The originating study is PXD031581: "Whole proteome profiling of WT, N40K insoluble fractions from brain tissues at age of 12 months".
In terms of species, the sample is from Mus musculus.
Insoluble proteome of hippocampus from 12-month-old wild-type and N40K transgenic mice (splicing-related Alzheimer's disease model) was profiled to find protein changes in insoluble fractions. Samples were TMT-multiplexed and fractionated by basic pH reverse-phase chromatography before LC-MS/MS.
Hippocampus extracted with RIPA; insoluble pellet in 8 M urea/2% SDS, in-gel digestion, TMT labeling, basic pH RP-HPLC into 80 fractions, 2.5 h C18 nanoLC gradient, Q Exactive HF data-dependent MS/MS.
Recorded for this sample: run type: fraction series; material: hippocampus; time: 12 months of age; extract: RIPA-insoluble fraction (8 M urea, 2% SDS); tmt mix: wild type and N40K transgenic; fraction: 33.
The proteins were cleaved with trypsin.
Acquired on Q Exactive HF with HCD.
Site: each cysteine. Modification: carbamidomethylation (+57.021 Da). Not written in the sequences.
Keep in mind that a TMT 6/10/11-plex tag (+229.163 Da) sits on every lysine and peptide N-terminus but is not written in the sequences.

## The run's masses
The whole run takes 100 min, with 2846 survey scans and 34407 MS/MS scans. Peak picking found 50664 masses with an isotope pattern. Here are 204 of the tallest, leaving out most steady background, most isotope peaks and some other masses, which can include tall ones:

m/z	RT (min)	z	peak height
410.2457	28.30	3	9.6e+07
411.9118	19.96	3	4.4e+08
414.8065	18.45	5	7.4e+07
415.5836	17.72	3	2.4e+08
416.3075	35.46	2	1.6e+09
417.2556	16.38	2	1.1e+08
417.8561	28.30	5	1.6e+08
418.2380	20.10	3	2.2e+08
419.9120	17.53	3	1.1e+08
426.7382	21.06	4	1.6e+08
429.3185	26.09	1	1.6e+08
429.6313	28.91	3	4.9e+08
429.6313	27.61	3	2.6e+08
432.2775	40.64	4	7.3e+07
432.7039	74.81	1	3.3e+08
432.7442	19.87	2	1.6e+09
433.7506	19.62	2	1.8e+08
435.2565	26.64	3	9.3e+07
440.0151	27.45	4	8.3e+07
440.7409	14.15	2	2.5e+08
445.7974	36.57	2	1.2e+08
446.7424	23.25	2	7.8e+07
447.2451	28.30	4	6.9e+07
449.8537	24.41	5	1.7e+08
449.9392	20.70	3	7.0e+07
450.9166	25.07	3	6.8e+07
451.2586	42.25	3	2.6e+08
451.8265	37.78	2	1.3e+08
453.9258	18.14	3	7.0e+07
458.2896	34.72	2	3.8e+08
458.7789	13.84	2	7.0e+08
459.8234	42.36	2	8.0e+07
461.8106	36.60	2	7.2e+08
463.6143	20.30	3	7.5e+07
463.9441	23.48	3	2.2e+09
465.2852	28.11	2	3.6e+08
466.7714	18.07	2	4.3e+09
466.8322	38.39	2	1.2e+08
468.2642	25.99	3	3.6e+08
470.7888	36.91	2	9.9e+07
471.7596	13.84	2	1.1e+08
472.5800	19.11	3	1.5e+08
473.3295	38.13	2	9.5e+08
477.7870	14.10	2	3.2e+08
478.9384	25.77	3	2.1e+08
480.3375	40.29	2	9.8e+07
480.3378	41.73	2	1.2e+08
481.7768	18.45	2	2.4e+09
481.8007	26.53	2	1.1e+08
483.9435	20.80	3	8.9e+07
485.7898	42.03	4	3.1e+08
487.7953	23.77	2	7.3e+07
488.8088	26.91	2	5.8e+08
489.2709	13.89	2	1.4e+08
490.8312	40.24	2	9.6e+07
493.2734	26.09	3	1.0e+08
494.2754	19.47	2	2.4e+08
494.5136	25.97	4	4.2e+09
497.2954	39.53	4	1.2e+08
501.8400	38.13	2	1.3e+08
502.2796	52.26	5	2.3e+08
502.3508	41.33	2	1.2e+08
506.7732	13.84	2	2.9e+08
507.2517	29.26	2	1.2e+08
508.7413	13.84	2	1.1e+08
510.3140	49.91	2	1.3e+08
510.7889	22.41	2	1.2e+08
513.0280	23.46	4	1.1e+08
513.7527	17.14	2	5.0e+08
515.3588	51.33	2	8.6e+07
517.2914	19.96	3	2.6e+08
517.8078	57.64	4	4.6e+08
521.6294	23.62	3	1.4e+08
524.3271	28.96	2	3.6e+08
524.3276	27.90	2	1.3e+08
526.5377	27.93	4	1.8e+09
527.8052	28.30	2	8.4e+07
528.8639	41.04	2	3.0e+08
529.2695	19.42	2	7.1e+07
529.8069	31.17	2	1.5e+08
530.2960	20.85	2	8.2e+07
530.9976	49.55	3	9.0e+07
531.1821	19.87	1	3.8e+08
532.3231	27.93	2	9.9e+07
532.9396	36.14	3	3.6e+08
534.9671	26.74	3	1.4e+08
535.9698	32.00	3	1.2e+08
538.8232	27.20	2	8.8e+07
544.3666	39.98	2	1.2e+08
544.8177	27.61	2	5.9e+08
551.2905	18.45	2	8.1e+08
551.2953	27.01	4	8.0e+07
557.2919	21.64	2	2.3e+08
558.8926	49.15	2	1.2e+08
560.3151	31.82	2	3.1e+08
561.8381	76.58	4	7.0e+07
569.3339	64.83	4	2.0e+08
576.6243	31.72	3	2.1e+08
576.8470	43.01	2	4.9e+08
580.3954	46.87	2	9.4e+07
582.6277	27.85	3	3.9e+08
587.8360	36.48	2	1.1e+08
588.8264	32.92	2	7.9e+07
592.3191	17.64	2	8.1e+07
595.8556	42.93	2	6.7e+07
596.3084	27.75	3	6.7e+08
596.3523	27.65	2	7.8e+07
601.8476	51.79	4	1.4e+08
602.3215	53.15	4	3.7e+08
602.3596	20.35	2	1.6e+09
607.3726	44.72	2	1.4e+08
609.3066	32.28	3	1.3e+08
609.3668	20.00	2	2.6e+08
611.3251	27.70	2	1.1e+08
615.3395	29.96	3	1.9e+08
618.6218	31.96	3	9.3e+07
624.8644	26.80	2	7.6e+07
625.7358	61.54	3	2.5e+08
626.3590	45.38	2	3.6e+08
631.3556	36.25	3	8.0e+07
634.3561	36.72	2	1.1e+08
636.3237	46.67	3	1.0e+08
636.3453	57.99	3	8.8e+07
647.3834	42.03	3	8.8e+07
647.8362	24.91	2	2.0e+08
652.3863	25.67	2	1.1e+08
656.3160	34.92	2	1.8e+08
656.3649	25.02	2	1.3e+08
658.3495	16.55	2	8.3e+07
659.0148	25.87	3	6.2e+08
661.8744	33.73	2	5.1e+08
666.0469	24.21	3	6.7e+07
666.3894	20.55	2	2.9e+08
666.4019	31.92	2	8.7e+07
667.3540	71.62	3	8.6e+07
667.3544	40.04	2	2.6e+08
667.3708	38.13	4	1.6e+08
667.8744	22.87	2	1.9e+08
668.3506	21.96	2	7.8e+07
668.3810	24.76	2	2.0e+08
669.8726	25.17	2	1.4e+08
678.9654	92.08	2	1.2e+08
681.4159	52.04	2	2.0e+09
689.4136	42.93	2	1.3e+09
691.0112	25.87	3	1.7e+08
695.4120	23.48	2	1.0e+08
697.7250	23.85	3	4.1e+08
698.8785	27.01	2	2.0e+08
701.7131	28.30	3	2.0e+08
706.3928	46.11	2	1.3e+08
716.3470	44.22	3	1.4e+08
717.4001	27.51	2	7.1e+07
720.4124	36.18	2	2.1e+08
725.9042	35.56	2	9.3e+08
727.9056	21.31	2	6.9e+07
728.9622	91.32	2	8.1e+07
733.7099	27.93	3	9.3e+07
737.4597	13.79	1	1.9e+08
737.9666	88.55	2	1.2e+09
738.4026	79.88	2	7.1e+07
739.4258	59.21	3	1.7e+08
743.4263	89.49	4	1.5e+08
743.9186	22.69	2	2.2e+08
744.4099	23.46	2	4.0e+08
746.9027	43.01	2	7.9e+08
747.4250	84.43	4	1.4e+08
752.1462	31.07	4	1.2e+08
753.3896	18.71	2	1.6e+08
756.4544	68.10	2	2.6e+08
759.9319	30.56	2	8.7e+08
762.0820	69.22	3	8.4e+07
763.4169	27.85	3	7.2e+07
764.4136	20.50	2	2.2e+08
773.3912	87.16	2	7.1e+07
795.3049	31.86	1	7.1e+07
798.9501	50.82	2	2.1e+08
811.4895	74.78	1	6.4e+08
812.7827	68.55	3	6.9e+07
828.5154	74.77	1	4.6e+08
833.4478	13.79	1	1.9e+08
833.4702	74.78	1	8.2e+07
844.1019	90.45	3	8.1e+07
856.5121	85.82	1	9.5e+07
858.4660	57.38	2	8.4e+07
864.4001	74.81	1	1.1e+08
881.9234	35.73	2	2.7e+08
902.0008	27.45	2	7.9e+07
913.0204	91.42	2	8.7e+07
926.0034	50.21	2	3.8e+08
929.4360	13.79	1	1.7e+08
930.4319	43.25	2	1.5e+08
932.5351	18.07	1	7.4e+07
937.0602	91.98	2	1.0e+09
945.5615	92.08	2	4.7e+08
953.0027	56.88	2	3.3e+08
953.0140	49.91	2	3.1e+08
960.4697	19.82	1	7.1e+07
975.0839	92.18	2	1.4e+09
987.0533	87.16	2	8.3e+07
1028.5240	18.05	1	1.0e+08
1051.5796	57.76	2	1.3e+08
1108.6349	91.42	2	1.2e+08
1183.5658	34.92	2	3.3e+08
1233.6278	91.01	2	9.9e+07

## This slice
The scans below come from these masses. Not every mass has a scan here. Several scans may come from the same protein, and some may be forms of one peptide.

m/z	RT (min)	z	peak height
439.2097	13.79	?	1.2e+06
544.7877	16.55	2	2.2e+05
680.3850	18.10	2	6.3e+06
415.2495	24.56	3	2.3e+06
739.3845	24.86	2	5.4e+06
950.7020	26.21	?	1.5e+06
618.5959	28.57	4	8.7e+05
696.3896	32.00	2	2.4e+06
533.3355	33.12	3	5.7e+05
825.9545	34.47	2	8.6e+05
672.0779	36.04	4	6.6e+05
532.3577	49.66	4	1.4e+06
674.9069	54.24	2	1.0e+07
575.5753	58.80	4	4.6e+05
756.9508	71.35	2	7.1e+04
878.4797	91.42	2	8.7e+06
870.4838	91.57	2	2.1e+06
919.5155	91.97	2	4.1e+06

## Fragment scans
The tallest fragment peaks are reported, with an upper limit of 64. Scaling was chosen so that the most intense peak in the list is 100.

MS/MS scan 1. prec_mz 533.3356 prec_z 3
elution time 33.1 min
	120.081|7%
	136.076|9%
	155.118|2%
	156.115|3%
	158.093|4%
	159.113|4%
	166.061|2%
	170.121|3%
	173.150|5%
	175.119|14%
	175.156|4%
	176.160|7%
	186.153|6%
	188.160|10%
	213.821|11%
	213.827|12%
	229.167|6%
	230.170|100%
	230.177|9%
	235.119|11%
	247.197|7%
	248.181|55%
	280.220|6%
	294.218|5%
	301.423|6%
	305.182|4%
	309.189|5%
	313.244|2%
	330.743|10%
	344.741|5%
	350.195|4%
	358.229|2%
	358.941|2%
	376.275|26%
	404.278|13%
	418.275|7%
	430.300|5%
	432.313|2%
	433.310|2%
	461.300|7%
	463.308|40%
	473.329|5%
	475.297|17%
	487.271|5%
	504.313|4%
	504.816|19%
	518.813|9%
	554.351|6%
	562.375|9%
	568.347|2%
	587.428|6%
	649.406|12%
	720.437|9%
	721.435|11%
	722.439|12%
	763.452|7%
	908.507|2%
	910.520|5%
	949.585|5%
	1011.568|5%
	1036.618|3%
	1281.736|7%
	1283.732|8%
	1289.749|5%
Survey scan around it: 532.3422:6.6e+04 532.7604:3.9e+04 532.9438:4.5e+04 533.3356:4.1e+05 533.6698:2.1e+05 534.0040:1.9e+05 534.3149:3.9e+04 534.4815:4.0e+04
Labelled peaks: [(376.275, "y1 +K"), (463.308, "y2 +S"), (562.375, "y3 +V"), (649.406, "y4 +S"), (763.452, "y5 +N"), (910.520, "y6 +F"), (1011.568, "y7 +T"), (587.428, "b1 +K"), (294.218, "b1++"), (344.741, "b2++ +T"), (418.275, "b3++ +F"), (949.585, "b4 +N"), (475.297, "b4++"), (1036.618, "b5 +S"), (518.813, "b5++"), (568.347, "b6++ +V"), (120.081, "imm F"), (230.170, "whole tag")]
Candidate sequences:
1) KTFNSVSK, confident, 99%
Source protein: Gamma-aminobutyric acid receptor subunit alpha-1 (Gabra1, P62812) (or a close relative)

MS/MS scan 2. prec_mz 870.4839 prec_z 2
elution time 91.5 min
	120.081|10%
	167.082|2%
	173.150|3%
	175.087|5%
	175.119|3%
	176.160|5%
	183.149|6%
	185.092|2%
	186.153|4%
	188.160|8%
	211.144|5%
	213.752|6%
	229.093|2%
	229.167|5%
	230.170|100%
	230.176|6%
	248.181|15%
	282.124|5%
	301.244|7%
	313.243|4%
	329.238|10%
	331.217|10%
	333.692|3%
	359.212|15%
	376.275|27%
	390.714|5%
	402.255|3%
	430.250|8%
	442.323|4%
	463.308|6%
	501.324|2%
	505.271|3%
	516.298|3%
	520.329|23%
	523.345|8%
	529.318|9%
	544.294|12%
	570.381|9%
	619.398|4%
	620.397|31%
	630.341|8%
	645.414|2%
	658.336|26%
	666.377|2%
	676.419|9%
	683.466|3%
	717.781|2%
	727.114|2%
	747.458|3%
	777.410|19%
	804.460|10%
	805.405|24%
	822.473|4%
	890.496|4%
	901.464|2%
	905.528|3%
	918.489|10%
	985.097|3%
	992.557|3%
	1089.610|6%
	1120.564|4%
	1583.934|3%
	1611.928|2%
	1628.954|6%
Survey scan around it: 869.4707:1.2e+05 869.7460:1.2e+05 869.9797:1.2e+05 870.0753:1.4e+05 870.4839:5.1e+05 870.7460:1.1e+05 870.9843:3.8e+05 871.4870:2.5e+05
Labelled peaks: [(376.275, "y1 +K"), (523.345, "y2 +F"), (620.397, "y3 +P"), (822.473, "y4 +W(ox)"), (359.212, "b1 +E"), (430.250, "b2 +A"), (544.294, "b3 +N"), (658.336, "b4 +N"), (805.405, "b5 +F"), (918.489, "b6 +L"), (1120.564, "b7 +W(ox)"), (804.460, "y4-H2O"), (901.464, "b6-NH3"), (331.217, "a1"), (402.255, "a2"), (516.298, "a3"), (630.341, "a4"), (777.410, "a5"), (890.496, "a6"), (120.081, "imm F"), (230.170, "whole tag")]
Candidate sequences:
1) EANNFLW(ox)PFK, fairly confident, 90%
Source protein: Large ribosomal subunit protein uL30 (Rpl7, P14148)

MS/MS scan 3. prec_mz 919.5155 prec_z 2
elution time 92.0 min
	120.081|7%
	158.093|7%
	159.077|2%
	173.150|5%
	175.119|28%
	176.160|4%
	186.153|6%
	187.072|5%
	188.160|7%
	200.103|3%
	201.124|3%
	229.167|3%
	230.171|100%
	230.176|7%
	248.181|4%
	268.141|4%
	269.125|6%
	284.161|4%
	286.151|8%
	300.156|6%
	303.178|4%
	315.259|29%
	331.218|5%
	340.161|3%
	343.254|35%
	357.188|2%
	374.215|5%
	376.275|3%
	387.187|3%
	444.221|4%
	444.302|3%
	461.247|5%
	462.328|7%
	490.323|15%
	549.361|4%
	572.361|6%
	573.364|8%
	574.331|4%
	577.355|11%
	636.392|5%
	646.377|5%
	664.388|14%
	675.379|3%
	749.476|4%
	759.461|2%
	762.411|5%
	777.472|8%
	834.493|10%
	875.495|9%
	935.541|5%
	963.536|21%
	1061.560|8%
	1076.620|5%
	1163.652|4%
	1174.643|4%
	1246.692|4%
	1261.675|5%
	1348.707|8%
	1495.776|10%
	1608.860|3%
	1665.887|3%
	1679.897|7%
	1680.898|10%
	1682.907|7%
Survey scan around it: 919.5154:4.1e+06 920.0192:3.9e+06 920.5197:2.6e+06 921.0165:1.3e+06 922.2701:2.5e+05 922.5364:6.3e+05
Labelled peaks: [(175.119, "y1 +R"), (303.178, "y2 +Q"), (374.215, "y3 +A"), (461.247, "y4 +S"), (574.331, "y5 +I"), (675.379, "y6 +T"), (762.411, "y7 +S"), (875.495, "y8 +L"), (1061.560, "y10 +GE"), (1174.643, "y11 +L"), (1261.675, "y12 +S"), (1348.707, "y13 +S"), (1495.776, "y14 +F"), (343.254, "b1 +L"), (490.323, "b2 +F"), (577.355, "b3 +S"), (664.388, "b4 +S"), (777.472, "b5 +L"), (834.493, "b6 +G"), (963.536, "b7 +E"), (1076.620, "b8 +L"), (1163.652, "b9 +S"), (158.093, "y1-NH3"), (286.151, "y2-NH3"), (357.188, "y3-NH3"), (444.221, "y4-NH3"), (646.377, "b4-H2O"), (759.461, "b5-H2O"), (1246.692, "b10-H2O"), (315.259, "a1"), (462.328, "a2"), (549.361, "a3"), (636.392, "a4"), (749.476, "a5"), (935.541, "a7"), (159.077, "SA internal"), (187.072, "GE internal"), (200.103, "AQ internal"), (201.124, "SL internal"), (300.156, "LGE internal"), (387.187, "SLGE internal"), (120.081, "imm F"), (230.171, "whole tag")]
Candidate sequences:
1) LFSSLGELSTISAQR, confident, 99%
Source protein: SH3 and multiple ankyrin repeat domains protein 3 (Shank3, Q4ACU6)

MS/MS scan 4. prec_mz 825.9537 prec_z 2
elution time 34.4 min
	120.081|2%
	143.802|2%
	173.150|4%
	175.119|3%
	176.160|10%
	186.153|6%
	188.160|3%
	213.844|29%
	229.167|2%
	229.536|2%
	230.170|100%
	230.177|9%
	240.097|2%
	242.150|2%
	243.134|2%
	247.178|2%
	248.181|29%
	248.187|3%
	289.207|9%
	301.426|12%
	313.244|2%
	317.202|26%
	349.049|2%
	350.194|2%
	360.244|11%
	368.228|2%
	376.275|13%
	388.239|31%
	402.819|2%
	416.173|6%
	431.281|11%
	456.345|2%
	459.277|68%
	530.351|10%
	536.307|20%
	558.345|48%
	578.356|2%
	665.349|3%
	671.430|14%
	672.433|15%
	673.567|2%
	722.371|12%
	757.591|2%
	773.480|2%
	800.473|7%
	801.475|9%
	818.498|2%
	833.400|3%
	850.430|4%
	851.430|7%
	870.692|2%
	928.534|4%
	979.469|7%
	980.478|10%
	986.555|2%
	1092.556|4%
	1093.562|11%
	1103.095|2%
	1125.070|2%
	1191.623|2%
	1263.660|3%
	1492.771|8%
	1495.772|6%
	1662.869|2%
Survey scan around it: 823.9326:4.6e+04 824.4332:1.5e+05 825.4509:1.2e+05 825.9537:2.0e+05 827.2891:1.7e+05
Labelled peaks: [(376.275, "y1 +K"), (536.307, "y2 +C"), (665.349, "y3 +E"), (722.371, "y4 +G"), (850.430, "y5 +Q"), (979.469, "y6 +E"), (1092.556, "y7 +I"), (1191.623, "y8 +V"), (317.202, "b1 +S"), (388.239, "b2 +A"), (459.277, "b3 +A"), (558.345, "b4 +V"), (671.430, "b5 +I"), (800.473, "b6 +E"), (928.534, "b7 +Q"), (833.400, "y5-NH3"), (289.207, "a1"), (360.244, "a2"), (431.281, "a3"), (530.351, "a4"), (242.150, "AAV internal"), (243.134, "IE internal"), (230.170, "whole tag"), (672.433, "b5 M+1"), (801.475, "b6 M+1"), (851.430, "y5 M+1"), (980.478, "y6 M+1"), (1093.562, "y7 M+1")]
Candidate sequences:
1) SAAVIEQGECK at M+1, confident, 99%
Source protein: PH-interacting protein (Phip, Q8VDD9)

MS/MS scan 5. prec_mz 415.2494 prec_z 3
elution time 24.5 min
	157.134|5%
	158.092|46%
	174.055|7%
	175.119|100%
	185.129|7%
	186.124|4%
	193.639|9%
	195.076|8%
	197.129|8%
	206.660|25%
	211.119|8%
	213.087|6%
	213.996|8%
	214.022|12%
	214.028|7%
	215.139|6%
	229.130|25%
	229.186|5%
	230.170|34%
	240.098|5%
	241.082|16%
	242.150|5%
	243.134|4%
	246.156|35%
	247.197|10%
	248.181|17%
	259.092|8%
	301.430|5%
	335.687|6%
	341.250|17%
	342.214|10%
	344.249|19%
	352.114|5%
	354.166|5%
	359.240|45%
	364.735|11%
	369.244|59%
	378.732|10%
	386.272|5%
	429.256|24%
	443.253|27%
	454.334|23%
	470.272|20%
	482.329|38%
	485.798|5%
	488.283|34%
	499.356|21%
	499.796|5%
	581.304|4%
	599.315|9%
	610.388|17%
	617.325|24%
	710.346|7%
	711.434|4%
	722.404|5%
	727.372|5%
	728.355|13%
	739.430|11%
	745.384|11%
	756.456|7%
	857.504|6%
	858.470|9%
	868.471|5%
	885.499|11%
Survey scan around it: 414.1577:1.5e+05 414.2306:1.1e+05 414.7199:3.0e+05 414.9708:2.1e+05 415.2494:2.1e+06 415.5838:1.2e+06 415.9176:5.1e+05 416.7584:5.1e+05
Labelled peaks: [(175.119, "y1 +R"), (246.156, "y2 +A"), (359.240, "y3 +L"), (488.283, "y4 +E"), (617.325, "y5 +E"), (745.384, "y6 +Q"), (858.470, "y7 +I"), (386.272, "b1 +R"), (193.639, "b1++"), (499.356, "b2 +I"), (756.456, "b4 +QE"), (378.732, "b4++"), (885.499, "b5 +E"), (443.253, "b5++"), (499.796, "b6++ +L"), (158.092, "y1-NH3"), (229.130, "y2-NH3"), (342.214, "y3-NH3"), (470.272, "y4-H2O"), (599.315, "y5-H2O"), (727.372, "y6-H2O"), (728.355, "y6-NH3"), (482.329, "b2-NH3"), (610.388, "b3-NH3"), (739.430, "b4-NH3"), (868.471, "b5-NH3"), (857.504, "a5"), (157.134, "LA-CO internal"), (185.129, "LA internal"), (215.139, "EL-CO internal"), (241.082, "EE-H2O internal"), (242.150, "IQ internal"), (243.134, "EL internal"), (259.092, "EE internal"), (230.170, "whole tag")]
Candidate sequences:
1) RIQEELAR, confident, 99%
Source protein: E3 ubiquitin-protein ligase TRIM32 (Trim32, Q8CH72)

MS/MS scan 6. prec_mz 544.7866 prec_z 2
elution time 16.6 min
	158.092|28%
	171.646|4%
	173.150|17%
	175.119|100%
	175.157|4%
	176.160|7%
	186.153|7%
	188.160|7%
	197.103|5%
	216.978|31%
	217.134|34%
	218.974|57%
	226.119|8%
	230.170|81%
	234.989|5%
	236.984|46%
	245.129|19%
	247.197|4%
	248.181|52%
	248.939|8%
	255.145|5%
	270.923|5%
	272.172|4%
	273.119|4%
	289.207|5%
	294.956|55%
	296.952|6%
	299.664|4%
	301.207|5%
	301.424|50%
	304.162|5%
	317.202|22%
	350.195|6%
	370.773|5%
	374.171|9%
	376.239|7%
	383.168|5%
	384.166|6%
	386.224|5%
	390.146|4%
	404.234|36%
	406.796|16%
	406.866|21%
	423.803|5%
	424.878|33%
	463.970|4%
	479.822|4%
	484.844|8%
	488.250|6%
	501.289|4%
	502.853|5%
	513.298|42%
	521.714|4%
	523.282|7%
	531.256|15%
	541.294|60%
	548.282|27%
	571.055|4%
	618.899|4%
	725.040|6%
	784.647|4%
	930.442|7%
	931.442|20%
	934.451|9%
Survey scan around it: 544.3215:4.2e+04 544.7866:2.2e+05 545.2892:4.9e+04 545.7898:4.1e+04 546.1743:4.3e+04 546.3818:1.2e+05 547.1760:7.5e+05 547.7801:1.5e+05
Labelled peaks: [(175.119, "y1 +R"), (304.162, "y2 +E"), (548.282, "y4 +PF"), (317.202, "b1 +S"), (404.234, "b2 +S"), (541.294, "b3 +H"), (158.092, "y1-NH3"), (531.256, "y4-NH3"), (386.224, "b2-H2O"), (523.282, "b3-H2O"), (289.207, "a1"), (376.239, "a2"), (513.298, "a3"), (374.171, "PFE internal"), (230.170, "whole tag")]
Candidate sequences:
1) SSHPFER, leaning, 70%
2) other, doubtful, 30%
Source protein: Protein dispatched homolog 2 (Disp2, Q8CIP5) (or a close relative), if the peptide is right

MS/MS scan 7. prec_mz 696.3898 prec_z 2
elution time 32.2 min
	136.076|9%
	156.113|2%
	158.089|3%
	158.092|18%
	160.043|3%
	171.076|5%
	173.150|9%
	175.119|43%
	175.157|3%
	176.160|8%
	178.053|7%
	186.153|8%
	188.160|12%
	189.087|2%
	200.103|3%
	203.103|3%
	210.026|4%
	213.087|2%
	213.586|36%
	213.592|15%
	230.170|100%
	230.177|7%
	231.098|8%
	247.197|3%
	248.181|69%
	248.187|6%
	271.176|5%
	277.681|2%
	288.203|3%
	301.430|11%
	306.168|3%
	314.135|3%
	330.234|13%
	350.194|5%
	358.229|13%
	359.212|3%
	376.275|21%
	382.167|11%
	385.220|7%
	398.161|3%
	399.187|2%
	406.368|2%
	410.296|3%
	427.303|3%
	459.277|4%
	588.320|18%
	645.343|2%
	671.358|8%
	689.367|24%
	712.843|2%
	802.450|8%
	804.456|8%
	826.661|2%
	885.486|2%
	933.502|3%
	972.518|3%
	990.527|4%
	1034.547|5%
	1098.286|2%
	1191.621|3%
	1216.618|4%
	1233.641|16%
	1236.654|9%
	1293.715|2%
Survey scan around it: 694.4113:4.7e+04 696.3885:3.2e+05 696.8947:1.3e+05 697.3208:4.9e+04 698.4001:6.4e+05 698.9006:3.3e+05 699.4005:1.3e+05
Labelled peaks: [(175.119, "y1 +R"), (288.203, "y2 +L"), (804.456, "y7"), (933.502, "y8 +E"), (1034.547, "y9 +T"), (358.229, "b1 +Q"), (459.277, "b2 +T"), (588.320, "b3 +E"), (689.367, "b4 +T"), (802.450, "b5 +L"), (990.527, "b7 +TS"), (158.092, "y1-NH3"), (271.176, "y2-NH3"), (385.220, "y3-NH3"), (671.358, "b4-H2O"), (885.486, "b6-H2O"), (972.518, "b7-H2O"), (330.234, "a1"), (230.170, "whole tag")]
Candidate sequences:
1) QTETLTSNLR, confident, 99%
Source protein: Zinc finger and BTB domain-containing protein 20 (Zbtb20, Q8K0L9)

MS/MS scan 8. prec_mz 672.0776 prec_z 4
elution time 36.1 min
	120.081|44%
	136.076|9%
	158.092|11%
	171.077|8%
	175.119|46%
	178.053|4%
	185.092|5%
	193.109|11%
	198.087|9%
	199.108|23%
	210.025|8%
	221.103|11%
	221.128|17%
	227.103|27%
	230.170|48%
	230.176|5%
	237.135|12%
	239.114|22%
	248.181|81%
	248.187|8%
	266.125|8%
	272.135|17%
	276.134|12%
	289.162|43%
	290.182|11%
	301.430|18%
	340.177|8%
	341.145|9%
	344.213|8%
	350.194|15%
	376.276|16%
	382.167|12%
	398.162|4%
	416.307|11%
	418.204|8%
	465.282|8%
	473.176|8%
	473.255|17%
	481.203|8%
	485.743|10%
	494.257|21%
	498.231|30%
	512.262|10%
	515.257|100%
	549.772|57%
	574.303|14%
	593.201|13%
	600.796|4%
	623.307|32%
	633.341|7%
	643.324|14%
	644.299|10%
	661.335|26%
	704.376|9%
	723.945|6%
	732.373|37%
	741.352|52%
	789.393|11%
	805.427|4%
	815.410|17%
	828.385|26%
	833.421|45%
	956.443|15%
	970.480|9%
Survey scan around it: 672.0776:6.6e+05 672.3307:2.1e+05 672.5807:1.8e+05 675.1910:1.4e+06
Labelled peaks: [(175.119, "y1 +R"), (289.162, "y2 +N"), (418.204, "y3 +E"), (515.257, "y4 +P"), (644.299, "y5 +E"), (741.352, "y6 +P"), (828.385, "y7 +S"), (956.443, "y8 +Q"), (344.213, "b1 +N"), (473.255, "b2 +E"), (574.303, "b3 +T"), (661.335, "b4 +S"), (732.373, "b5 +A"), (833.421, "b6 +T"), (970.480, "b7 +H"), (485.743, "b7++"), (549.772, "b8++ +Q"), (623.307, "b9++ +F"), (158.092, "y1-NH3"), (272.135, "y2-NH3"), (498.231, "y4-NH3"), (643.324, "b4-H2O"), (815.410, "b6-H2O"), (633.341, "a4"), (704.376, "a5"), (805.427, "a6"), (185.092, "SP internal"), (199.108, "PE-CO internal"), (221.103, "TH-H2O internal"), (227.103, "PE internal"), (237.135, "VH internal"), (239.114, "TH internal"), (266.125, "HQ internal"), (276.134, "QF internal"), (341.145, "PEN internal"), (512.262, "HQFV internal"), (120.081, "imm F"), (230.170, "whole tag")]
Candidate sequences:
1) NETSATHQFVHTFQSPEPENR, confident, 99%
Source protein: G-protein coupled receptor-associated protein LMBRD2 (Lmbrd2, Q8C561)

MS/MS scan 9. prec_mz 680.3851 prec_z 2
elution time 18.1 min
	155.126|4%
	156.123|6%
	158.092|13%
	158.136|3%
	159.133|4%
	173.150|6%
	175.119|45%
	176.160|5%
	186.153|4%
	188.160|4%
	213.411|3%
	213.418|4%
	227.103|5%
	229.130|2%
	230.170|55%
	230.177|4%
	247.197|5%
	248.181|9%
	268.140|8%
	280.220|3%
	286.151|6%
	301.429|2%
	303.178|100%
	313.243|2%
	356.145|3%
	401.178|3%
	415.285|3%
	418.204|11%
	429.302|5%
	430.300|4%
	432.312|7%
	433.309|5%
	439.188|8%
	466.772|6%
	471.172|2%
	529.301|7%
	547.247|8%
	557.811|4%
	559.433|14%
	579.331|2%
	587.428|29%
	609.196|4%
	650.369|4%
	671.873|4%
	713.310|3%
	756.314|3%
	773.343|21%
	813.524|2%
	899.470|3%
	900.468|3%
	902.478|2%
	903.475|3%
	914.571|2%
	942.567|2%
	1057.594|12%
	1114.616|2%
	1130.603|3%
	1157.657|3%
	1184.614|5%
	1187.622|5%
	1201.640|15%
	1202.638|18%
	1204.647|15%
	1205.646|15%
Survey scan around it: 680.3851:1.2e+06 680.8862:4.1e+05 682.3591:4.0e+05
Labelled peaks: [(175.119, "y1 +R"), (303.178, "y3 +GA"), (418.204, "y4 +D"), (547.247, "y5 +E"), (773.343, "y7 +PE"), (587.428, "b1 +K"), (813.524, "b3 +PE"), (942.567, "b4 +E"), (1057.594, "b5 +D"), (529.301, "b5++"), (1114.616, "b6 +G"), (557.811, "b6++"), (158.092, "y1-NH3"), (229.130, "y2-NH3"), (286.151, "y3-NH3"), (401.178, "y4-NH3"), (756.314, "y7-NH3"), (559.433, "a1"), (914.571, "a4"), (671.873, "p-NH3++"), (227.103, "PE internal"), (356.145, "PEE internal"), (471.172, "PEED internal"), (230.170, "whole tag")]
Candidate sequences:
1) KPEEDGAR, confident, 99%
Source protein: SH3 and multiple ankyrin repeat domains protein 3 (Shank3, Q4ACU6)

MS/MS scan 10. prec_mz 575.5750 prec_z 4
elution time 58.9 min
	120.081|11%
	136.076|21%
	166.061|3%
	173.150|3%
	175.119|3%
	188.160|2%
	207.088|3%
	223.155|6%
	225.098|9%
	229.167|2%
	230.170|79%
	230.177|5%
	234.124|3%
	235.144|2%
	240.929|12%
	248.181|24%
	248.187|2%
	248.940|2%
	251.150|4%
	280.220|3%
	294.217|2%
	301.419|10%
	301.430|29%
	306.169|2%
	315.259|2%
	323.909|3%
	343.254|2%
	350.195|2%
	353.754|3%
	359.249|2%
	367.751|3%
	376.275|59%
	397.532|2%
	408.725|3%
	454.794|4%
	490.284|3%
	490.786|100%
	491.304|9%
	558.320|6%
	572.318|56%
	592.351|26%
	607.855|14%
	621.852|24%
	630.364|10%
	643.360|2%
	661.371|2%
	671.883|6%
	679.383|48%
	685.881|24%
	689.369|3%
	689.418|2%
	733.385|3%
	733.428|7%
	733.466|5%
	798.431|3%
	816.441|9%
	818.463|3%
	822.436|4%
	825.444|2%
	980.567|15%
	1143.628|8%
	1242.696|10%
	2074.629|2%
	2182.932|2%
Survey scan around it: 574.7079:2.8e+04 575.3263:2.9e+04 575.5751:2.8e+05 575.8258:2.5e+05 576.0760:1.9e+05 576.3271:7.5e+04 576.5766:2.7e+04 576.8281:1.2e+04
Labelled peaks: [(376.275, "y1 +K"), (491.304, "y2 +D"), (592.351, "y3 +T"), (679.383, "y4 +S"), (816.441, "y5 +H"), (408.725, "y5++"), (294.217, "b1++ +K"), (367.751, "b2++ +F"), (980.567, "b4 +MD"), (490.786, "b4++"), (1143.628, "b5 +Y"), (572.318, "b5++"), (1242.696, "b6 +V"), (621.852, "b6++"), (685.881, "b7++ +Q"), (359.249, "y1-NH3"), (661.371, "y4-H2O"), (798.431, "y5-H2O"), (207.088, "HS-H2O internal"), (223.155, "LH-CO internal"), (225.098, "HS internal"), (251.150, "LH internal"), (120.081, "imm F"), (136.076, "imm Y"), (230.170, "whole tag")]
Candidate sequences:
1) KFMDYVQLHSTDK, confident, 99%
Source protein: SH3 and multiple ankyrin repeat domains protein 3 (Shank3, Q4ACU6)

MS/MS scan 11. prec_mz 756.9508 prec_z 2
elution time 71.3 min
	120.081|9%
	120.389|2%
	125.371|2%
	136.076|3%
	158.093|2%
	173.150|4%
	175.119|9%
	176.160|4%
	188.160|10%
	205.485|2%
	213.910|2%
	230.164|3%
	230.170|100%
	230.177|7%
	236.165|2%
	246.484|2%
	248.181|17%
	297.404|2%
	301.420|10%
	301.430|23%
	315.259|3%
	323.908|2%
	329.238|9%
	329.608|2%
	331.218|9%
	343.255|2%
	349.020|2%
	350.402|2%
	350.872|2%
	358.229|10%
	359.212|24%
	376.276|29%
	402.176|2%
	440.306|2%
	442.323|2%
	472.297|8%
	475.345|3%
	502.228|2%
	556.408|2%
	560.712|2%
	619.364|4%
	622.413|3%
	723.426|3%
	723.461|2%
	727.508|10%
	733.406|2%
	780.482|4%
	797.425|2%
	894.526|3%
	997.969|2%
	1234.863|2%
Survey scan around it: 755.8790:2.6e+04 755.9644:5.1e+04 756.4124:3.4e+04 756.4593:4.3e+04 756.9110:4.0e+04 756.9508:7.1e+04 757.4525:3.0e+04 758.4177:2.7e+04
Labelled peaks: [(376.276, "y1 +K"), (475.345, "y2 +V"), (622.413, "y3 +F"), (723.461, "y4 +T"), (780.482, "y5 +G"), (894.526, "y6 +N"), (359.212, "b1 +Q(deam)"), (472.297, "b2 +I"), (619.364, "b3 +F"), (733.406, "b4 +N"), (331.218, "a1"), (120.081, "imm F"), (230.170, "whole tag")]
Candidate sequences:
1) Q(deam)IFNGTFVK, confident, 98%
Source protein: Large ribosomal subunit protein uL30 (Rpl7, P14148)

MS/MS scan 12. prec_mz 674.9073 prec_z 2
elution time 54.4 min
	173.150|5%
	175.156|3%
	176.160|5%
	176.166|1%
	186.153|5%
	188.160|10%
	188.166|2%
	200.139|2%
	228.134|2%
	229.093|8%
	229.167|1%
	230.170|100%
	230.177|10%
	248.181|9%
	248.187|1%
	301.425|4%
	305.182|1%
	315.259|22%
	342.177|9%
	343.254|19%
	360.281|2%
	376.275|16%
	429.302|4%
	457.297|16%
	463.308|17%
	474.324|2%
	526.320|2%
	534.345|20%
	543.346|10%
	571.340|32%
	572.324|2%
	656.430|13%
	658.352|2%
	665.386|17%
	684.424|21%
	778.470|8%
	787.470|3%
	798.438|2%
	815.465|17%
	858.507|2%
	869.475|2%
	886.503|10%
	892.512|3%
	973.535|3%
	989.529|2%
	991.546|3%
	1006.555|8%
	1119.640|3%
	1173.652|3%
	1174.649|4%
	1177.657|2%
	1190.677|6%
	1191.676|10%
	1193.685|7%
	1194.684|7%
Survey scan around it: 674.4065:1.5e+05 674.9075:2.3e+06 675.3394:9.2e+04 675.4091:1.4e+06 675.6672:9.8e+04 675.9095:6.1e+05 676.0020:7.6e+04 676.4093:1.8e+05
Labelled peaks: [(376.275, "y1 +K"), (463.308, "y2 +S"), (534.345, "y3 +A"), (665.386, "y4 +M"), (778.470, "y5 +L"), (892.512, "y6 +N"), (1006.555, "y7 +N"), (343.254, "b1 +L"), (457.297, "b2 +N"), (571.340, "b3 +N"), (684.424, "b4 +L"), (815.465, "b5 +M"), (886.503, "b6 +A"), (973.535, "b7 +S"), (989.529, "y7-NH3"), (798.438, "b5-NH3"), (869.475, "b6-NH3"), (315.259, "a1"), (429.302, "a2"), (543.346, "a3"), (656.430, "a4"), (787.470, "a5"), (858.507, "a6"), (200.139, "NL-CO internal"), (228.134, "NL internal"), (229.093, "NN internal"), (342.177, "NNL internal"), (230.170, "whole tag")]
Candidate sequences:
1) LNNLMASK, confident, 99%
Source protein: Gamma-aminobutyric acid receptor subunit alpha-1 (Gabra1, P62812) (or a close relative)

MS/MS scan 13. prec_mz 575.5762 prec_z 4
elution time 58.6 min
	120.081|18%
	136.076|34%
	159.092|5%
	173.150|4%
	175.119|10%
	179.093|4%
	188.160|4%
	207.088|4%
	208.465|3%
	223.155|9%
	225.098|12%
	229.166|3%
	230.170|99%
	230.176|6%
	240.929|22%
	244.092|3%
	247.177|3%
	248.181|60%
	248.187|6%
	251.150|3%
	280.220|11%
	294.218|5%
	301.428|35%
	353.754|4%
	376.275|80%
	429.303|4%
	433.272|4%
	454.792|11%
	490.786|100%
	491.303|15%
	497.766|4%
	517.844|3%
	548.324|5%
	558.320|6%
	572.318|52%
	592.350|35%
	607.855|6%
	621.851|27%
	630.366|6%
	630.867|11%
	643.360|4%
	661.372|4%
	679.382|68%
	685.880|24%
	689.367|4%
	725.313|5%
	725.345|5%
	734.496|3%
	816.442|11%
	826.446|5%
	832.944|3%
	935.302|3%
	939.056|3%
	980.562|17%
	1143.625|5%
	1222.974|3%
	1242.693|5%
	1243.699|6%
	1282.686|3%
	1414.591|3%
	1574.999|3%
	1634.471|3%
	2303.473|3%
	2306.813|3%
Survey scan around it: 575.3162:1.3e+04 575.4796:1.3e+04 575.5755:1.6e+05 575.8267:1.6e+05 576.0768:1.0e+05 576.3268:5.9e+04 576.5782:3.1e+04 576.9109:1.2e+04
The same precursor as scan 10 and at about the same time. Recurring here: scan 10's b6, b6++, b7++, y1, y2, y3, y4 and y5.
Labelled peaks: [(376.275, "y1 +K"), (491.303, "y2 +D"), (592.350, "y3 +T"), (679.382, "y4 +S"), (816.442, "y5 +H"), (294.218, "b1++ +K"), (734.496, "b2 +F"), (433.272, "b3++ +M"), (980.562, "b4 +D"), (490.786, "b4++"), (1143.625, "b5 +Y"), (572.318, "b5++"), (1242.693, "b6 +V"), (621.851, "b6++"), (685.880, "b7++ +Q"), (661.372, "y4-H2O"), (207.088, "HS-H2O internal"), (223.155, "LH-CO internal"), (225.098, "HS internal"), (251.150, "LH internal"), (120.081, "imm F"), (136.076, "imm Y"), (230.170, "whole tag"), (1243.699, "b6 M+1")]
Candidate sequences:
1) KFMDYVQLHSTDK, confident, 99%
Source protein: SH3 and multiple ankyrin repeat domains protein 3 (Shank3, Q4ACU6)

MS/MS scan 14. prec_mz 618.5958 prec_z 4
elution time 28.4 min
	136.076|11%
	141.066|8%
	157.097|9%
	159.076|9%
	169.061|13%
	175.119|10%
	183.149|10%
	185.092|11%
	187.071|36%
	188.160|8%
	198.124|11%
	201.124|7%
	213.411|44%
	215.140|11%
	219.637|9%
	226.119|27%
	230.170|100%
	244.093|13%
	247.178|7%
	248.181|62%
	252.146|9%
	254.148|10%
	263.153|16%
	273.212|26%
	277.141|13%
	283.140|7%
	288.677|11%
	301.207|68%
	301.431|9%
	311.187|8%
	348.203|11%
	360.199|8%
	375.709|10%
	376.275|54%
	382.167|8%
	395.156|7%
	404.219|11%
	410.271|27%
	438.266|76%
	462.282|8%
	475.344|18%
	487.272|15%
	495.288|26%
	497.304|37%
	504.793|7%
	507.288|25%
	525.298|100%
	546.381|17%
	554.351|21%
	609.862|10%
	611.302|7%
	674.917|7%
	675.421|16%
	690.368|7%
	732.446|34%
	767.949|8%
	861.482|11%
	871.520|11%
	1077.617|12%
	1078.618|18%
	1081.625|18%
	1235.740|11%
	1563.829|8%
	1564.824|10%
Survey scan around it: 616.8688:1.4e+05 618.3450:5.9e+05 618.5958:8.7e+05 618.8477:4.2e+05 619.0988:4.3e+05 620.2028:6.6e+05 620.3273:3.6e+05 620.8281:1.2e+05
Labelled peaks: [(376.275, "y1 +K"), (475.344, "y2 +V"), (546.381, "y3 +A"), (675.421, "y4 +E"), (732.446, "y5 +G"), (1235.740, "y9"), (674.917, "y10++ +I"), (767.949, "y12++ +GE"), (487.272, "y16++++"), (301.207, "b1 +A"), (438.266, "b2 +H"), (219.637, "b2++"), (525.298, "b3 +S"), (263.153, "b3++"), (375.709, "b5++ +PQ"), (404.219, "b6++ +G"), (871.520, "y6-NH3"), (504.793, "y7-NH3++"), (609.862, "y9-NH3++"), (507.288, "b3-H2O"), (254.148, "b3-H2O++"), (273.212, "a1"), (410.271, "a2"), (497.304, "a3"), (157.097, "SP-CO internal"), (159.076, "GE-CO internal"), (169.061, "GE-H2O internal"), (185.092, "SP internal"), (187.071, "GE internal"), (198.124, "PQ-CO internal"), (226.119, "PQ internal"), (244.093, "GEG internal"), (283.140, "PQG internal"), (348.203, "PLH internal"), (690.368, "PLHRGE internal"), (230.170, "whole tag")]
Candidate sequences:
1) AHSPQGEGEIPLHRGEAVK at M+1, confident, 99%
Source protein: SH3 and multiple ankyrin repeat domains protein 3 (Shank3, Q4ACU6)

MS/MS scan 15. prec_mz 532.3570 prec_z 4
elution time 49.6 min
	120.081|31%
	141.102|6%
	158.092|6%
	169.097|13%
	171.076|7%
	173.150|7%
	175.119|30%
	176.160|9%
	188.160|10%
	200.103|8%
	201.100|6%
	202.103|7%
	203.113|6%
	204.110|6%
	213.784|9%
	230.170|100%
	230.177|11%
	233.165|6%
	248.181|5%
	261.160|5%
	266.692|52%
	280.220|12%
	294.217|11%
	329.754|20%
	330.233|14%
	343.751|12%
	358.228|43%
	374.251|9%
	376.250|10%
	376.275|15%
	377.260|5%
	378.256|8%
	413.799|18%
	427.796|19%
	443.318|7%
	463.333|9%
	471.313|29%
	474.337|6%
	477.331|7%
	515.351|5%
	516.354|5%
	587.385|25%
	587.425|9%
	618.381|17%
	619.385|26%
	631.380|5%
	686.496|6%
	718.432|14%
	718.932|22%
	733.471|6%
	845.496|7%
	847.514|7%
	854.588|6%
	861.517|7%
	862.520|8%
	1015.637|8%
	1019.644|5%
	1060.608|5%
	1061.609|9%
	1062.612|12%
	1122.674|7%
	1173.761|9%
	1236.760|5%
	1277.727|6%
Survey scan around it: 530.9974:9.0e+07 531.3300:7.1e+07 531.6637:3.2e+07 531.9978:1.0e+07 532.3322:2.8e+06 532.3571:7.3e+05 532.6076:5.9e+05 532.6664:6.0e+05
Labelled peaks: [(376.275, "y1 +K"), (474.337, "y4++ +TLK"), (1173.761, "y6 +PE"), (587.385, "y6++"), (587.425, "b1 +K"), (294.217, "b1++"), (686.496, "b2 +V"), (343.751, "b2++"), (854.588, "b4 +PA"), (427.796, "b4++"), (477.331, "b5++ +V"), (230.170, "whole tag")]
Candidate sequences:
1) KVPAVPETLKK, fairly confident, 90%
Source protein: Large ribosomal subunit protein uL30 (Rpl7, P14148)

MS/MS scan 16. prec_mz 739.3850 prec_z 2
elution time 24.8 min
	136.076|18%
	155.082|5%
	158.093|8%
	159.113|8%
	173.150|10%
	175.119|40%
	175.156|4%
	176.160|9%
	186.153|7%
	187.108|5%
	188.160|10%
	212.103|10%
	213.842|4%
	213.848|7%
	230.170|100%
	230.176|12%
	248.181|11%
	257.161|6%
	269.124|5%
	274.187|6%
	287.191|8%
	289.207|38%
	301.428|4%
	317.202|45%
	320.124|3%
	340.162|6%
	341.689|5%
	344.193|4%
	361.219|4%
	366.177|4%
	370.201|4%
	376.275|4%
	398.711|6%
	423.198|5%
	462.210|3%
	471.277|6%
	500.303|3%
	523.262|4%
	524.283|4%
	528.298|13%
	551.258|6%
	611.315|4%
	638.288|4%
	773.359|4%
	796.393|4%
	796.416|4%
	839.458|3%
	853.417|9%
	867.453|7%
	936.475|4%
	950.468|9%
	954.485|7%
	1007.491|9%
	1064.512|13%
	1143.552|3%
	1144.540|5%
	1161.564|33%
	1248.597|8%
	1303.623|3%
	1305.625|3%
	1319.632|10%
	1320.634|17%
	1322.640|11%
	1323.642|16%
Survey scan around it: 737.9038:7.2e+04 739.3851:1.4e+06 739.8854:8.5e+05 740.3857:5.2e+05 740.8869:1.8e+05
Labelled peaks: [(175.119, "y1 +R"), (274.187, "y2 +V"), (361.219, "y3 +S"), (524.283, "y4 +Y"), (611.315, "y5 +S"), (796.393, "y8 +GGA"), (853.417, "y9 +G"), (950.468, "y10 +P"), (1007.491, "y11 +G"), (1064.512, "y12 +G"), (1161.564, "y13 +P"), (317.202, "b1 +S"), (471.277, "b3 +PG"), (528.298, "b4 +G"), (796.416, "b8"), (867.453, "b9 +A"), (954.485, "b10 +S"), (158.093, "y1-NH3"), (257.161, "y2-NH3"), (344.193, "y3-NH3"), (1143.552, "y13-H2O"), (1144.540, "y13-NH3"), (936.475, "b10-H2O"), (289.207, "a1"), (500.303, "a4"), (839.458, "a9"), (155.082, "PG internal"), (159.113, "SV-CO internal"), (187.108, "SV internal"), (212.103, "PGG internal"), (269.124, "GGPG internal"), (340.162, "PGGGA internal"), (366.177, "PGGPG internal"), (423.198, "PGGPGG internal"), (136.076, "imm Y"), (230.170, "whole tag")]
Candidate sequences:
1) SPGGPGGGASYSVR, confident, 99%
Source protein: SH3 and multiple ankyrin repeat domains protein 3 (Shank3, Q4ACU6)

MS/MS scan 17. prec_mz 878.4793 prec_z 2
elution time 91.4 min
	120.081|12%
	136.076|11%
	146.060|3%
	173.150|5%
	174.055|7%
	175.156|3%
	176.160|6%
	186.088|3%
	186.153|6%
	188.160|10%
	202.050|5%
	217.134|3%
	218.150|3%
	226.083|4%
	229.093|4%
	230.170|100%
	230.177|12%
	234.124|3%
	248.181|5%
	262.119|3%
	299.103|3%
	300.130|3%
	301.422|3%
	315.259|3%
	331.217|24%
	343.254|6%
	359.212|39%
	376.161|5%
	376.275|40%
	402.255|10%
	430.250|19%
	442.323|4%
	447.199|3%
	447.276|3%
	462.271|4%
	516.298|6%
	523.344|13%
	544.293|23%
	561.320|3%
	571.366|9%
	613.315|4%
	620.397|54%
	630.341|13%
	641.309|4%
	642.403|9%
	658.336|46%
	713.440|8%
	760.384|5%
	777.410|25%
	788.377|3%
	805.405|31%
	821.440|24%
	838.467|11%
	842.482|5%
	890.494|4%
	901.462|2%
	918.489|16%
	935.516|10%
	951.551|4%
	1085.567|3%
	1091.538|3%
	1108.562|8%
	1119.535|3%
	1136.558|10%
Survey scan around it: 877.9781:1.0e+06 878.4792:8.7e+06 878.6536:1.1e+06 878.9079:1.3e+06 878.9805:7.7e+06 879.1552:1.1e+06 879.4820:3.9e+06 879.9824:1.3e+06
Relative to scan 2, the neutral mass is about 15.99 Da heavier. Recurring here: that scan's b2, b3, b4, b5, b6, y1, y2 and y3. Moved by the same mass: scan 2's b7 to 1136.558, y4 to 838.467.
Labelled peaks: [(376.275, "y1 +K"), (523.344, "y2 +F"), (620.397, "y3 +P"), (838.467, "y4 +W(diox)"), (951.551, "y5 +L"), (359.212, "b1 +E"), (430.250, "b2 +A"), (544.293, "b3 +N"), (658.336, "b4 +N"), (805.405, "b5 +F"), (918.489, "b6 +L"), (1136.558, "b7 +W(diox)"), (821.440, "y4-NH3"), (641.309, "b4-NH3"), (788.377, "b5-NH3"), (901.462, "b6-NH3"), (1119.535, "b7-NH3"), (331.217, "a1"), (402.255, "a2"), (516.298, "a3"), (630.341, "a4"), (777.410, "a5"), (890.494, "a6"), (1108.562, "a7"), (186.088, "AN internal"), (229.093, "NN internal"), (234.124, "NF-CO internal"), (262.119, "NF internal"), (300.130, "ANN internal"), (376.161, "NNF internal"), (447.199, "ANNF internal"), (120.081, "imm F"), (230.170, "whole tag")]
Candidate sequences:
1) EANNFLW(diox)PFK, fairly confident, 90%
Source protein: Large ribosomal subunit protein uL30 (Rpl7, P14148)

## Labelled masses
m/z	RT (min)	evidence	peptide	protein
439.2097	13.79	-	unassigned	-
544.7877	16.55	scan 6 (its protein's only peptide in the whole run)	SSHPFER (uncertain)	Disp2 (or a close relative), if the peptide is right (rests on one peptide)
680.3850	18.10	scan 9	KPEEDGAR	Shank3
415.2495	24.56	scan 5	RIQEELAR	Trim32
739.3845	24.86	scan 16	SPGGPGGGASYSVR	Shank3
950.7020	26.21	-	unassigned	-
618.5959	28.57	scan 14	AHSPQGEGEIPLHRGEAVK at M+1	Shank3
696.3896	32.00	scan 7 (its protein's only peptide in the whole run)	QTETLTSNLR	Zbtb20 (rests on one peptide)
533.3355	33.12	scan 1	KTFNSVSK	Gabra1 (or a close relative)
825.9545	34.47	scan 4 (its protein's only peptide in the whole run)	SAAVIEQGECK at M+1	Phip (rests on one peptide)
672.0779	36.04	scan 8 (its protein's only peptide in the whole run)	NETSATHQFVHTFQSPEPENR	Lmbrd2 (rests on one peptide)
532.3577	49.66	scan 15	KVPAVPETLKK	Rpl7
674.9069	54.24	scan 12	LNNLMASK	Gabra1 (or a close relative)
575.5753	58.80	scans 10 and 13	KFMDYVQLHSTDK	Shank3
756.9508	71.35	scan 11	Q(deam)IFNGTFVK	Rpl7
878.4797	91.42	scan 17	EANNFLW(diox)PFK	Rpl7
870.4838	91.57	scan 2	EANNFLW(ox)PFK	Rpl7
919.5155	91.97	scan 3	LFSSLGELSTISAQR	Shank3

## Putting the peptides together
- Scans 1 and 12: 2 peptides of Gamma-aminobutyric acid receptor subunit alpha-1 (Gabra1, P62812). These scans cover residues 112-119 and 410-417 of its 455 residues. Each could also come from a close relative.
- Scans 2, 11, 15 and 17: 3 peptides of Large ribosomal subunit protein uL30 (Rpl7, P14148). These scans cover residues 32-42, 138-146 and 225-234 of its 270 residues.
- Scans 3, 9, 10, 13, 14 and 16: 5 peptides of SH3 and multiple ankyrin repeat domains protein 3 (Shank3, Q4ACU6). These scans cover residues 118-130, 480-498, 666-673 and 1536-1564 of its 1730 residues.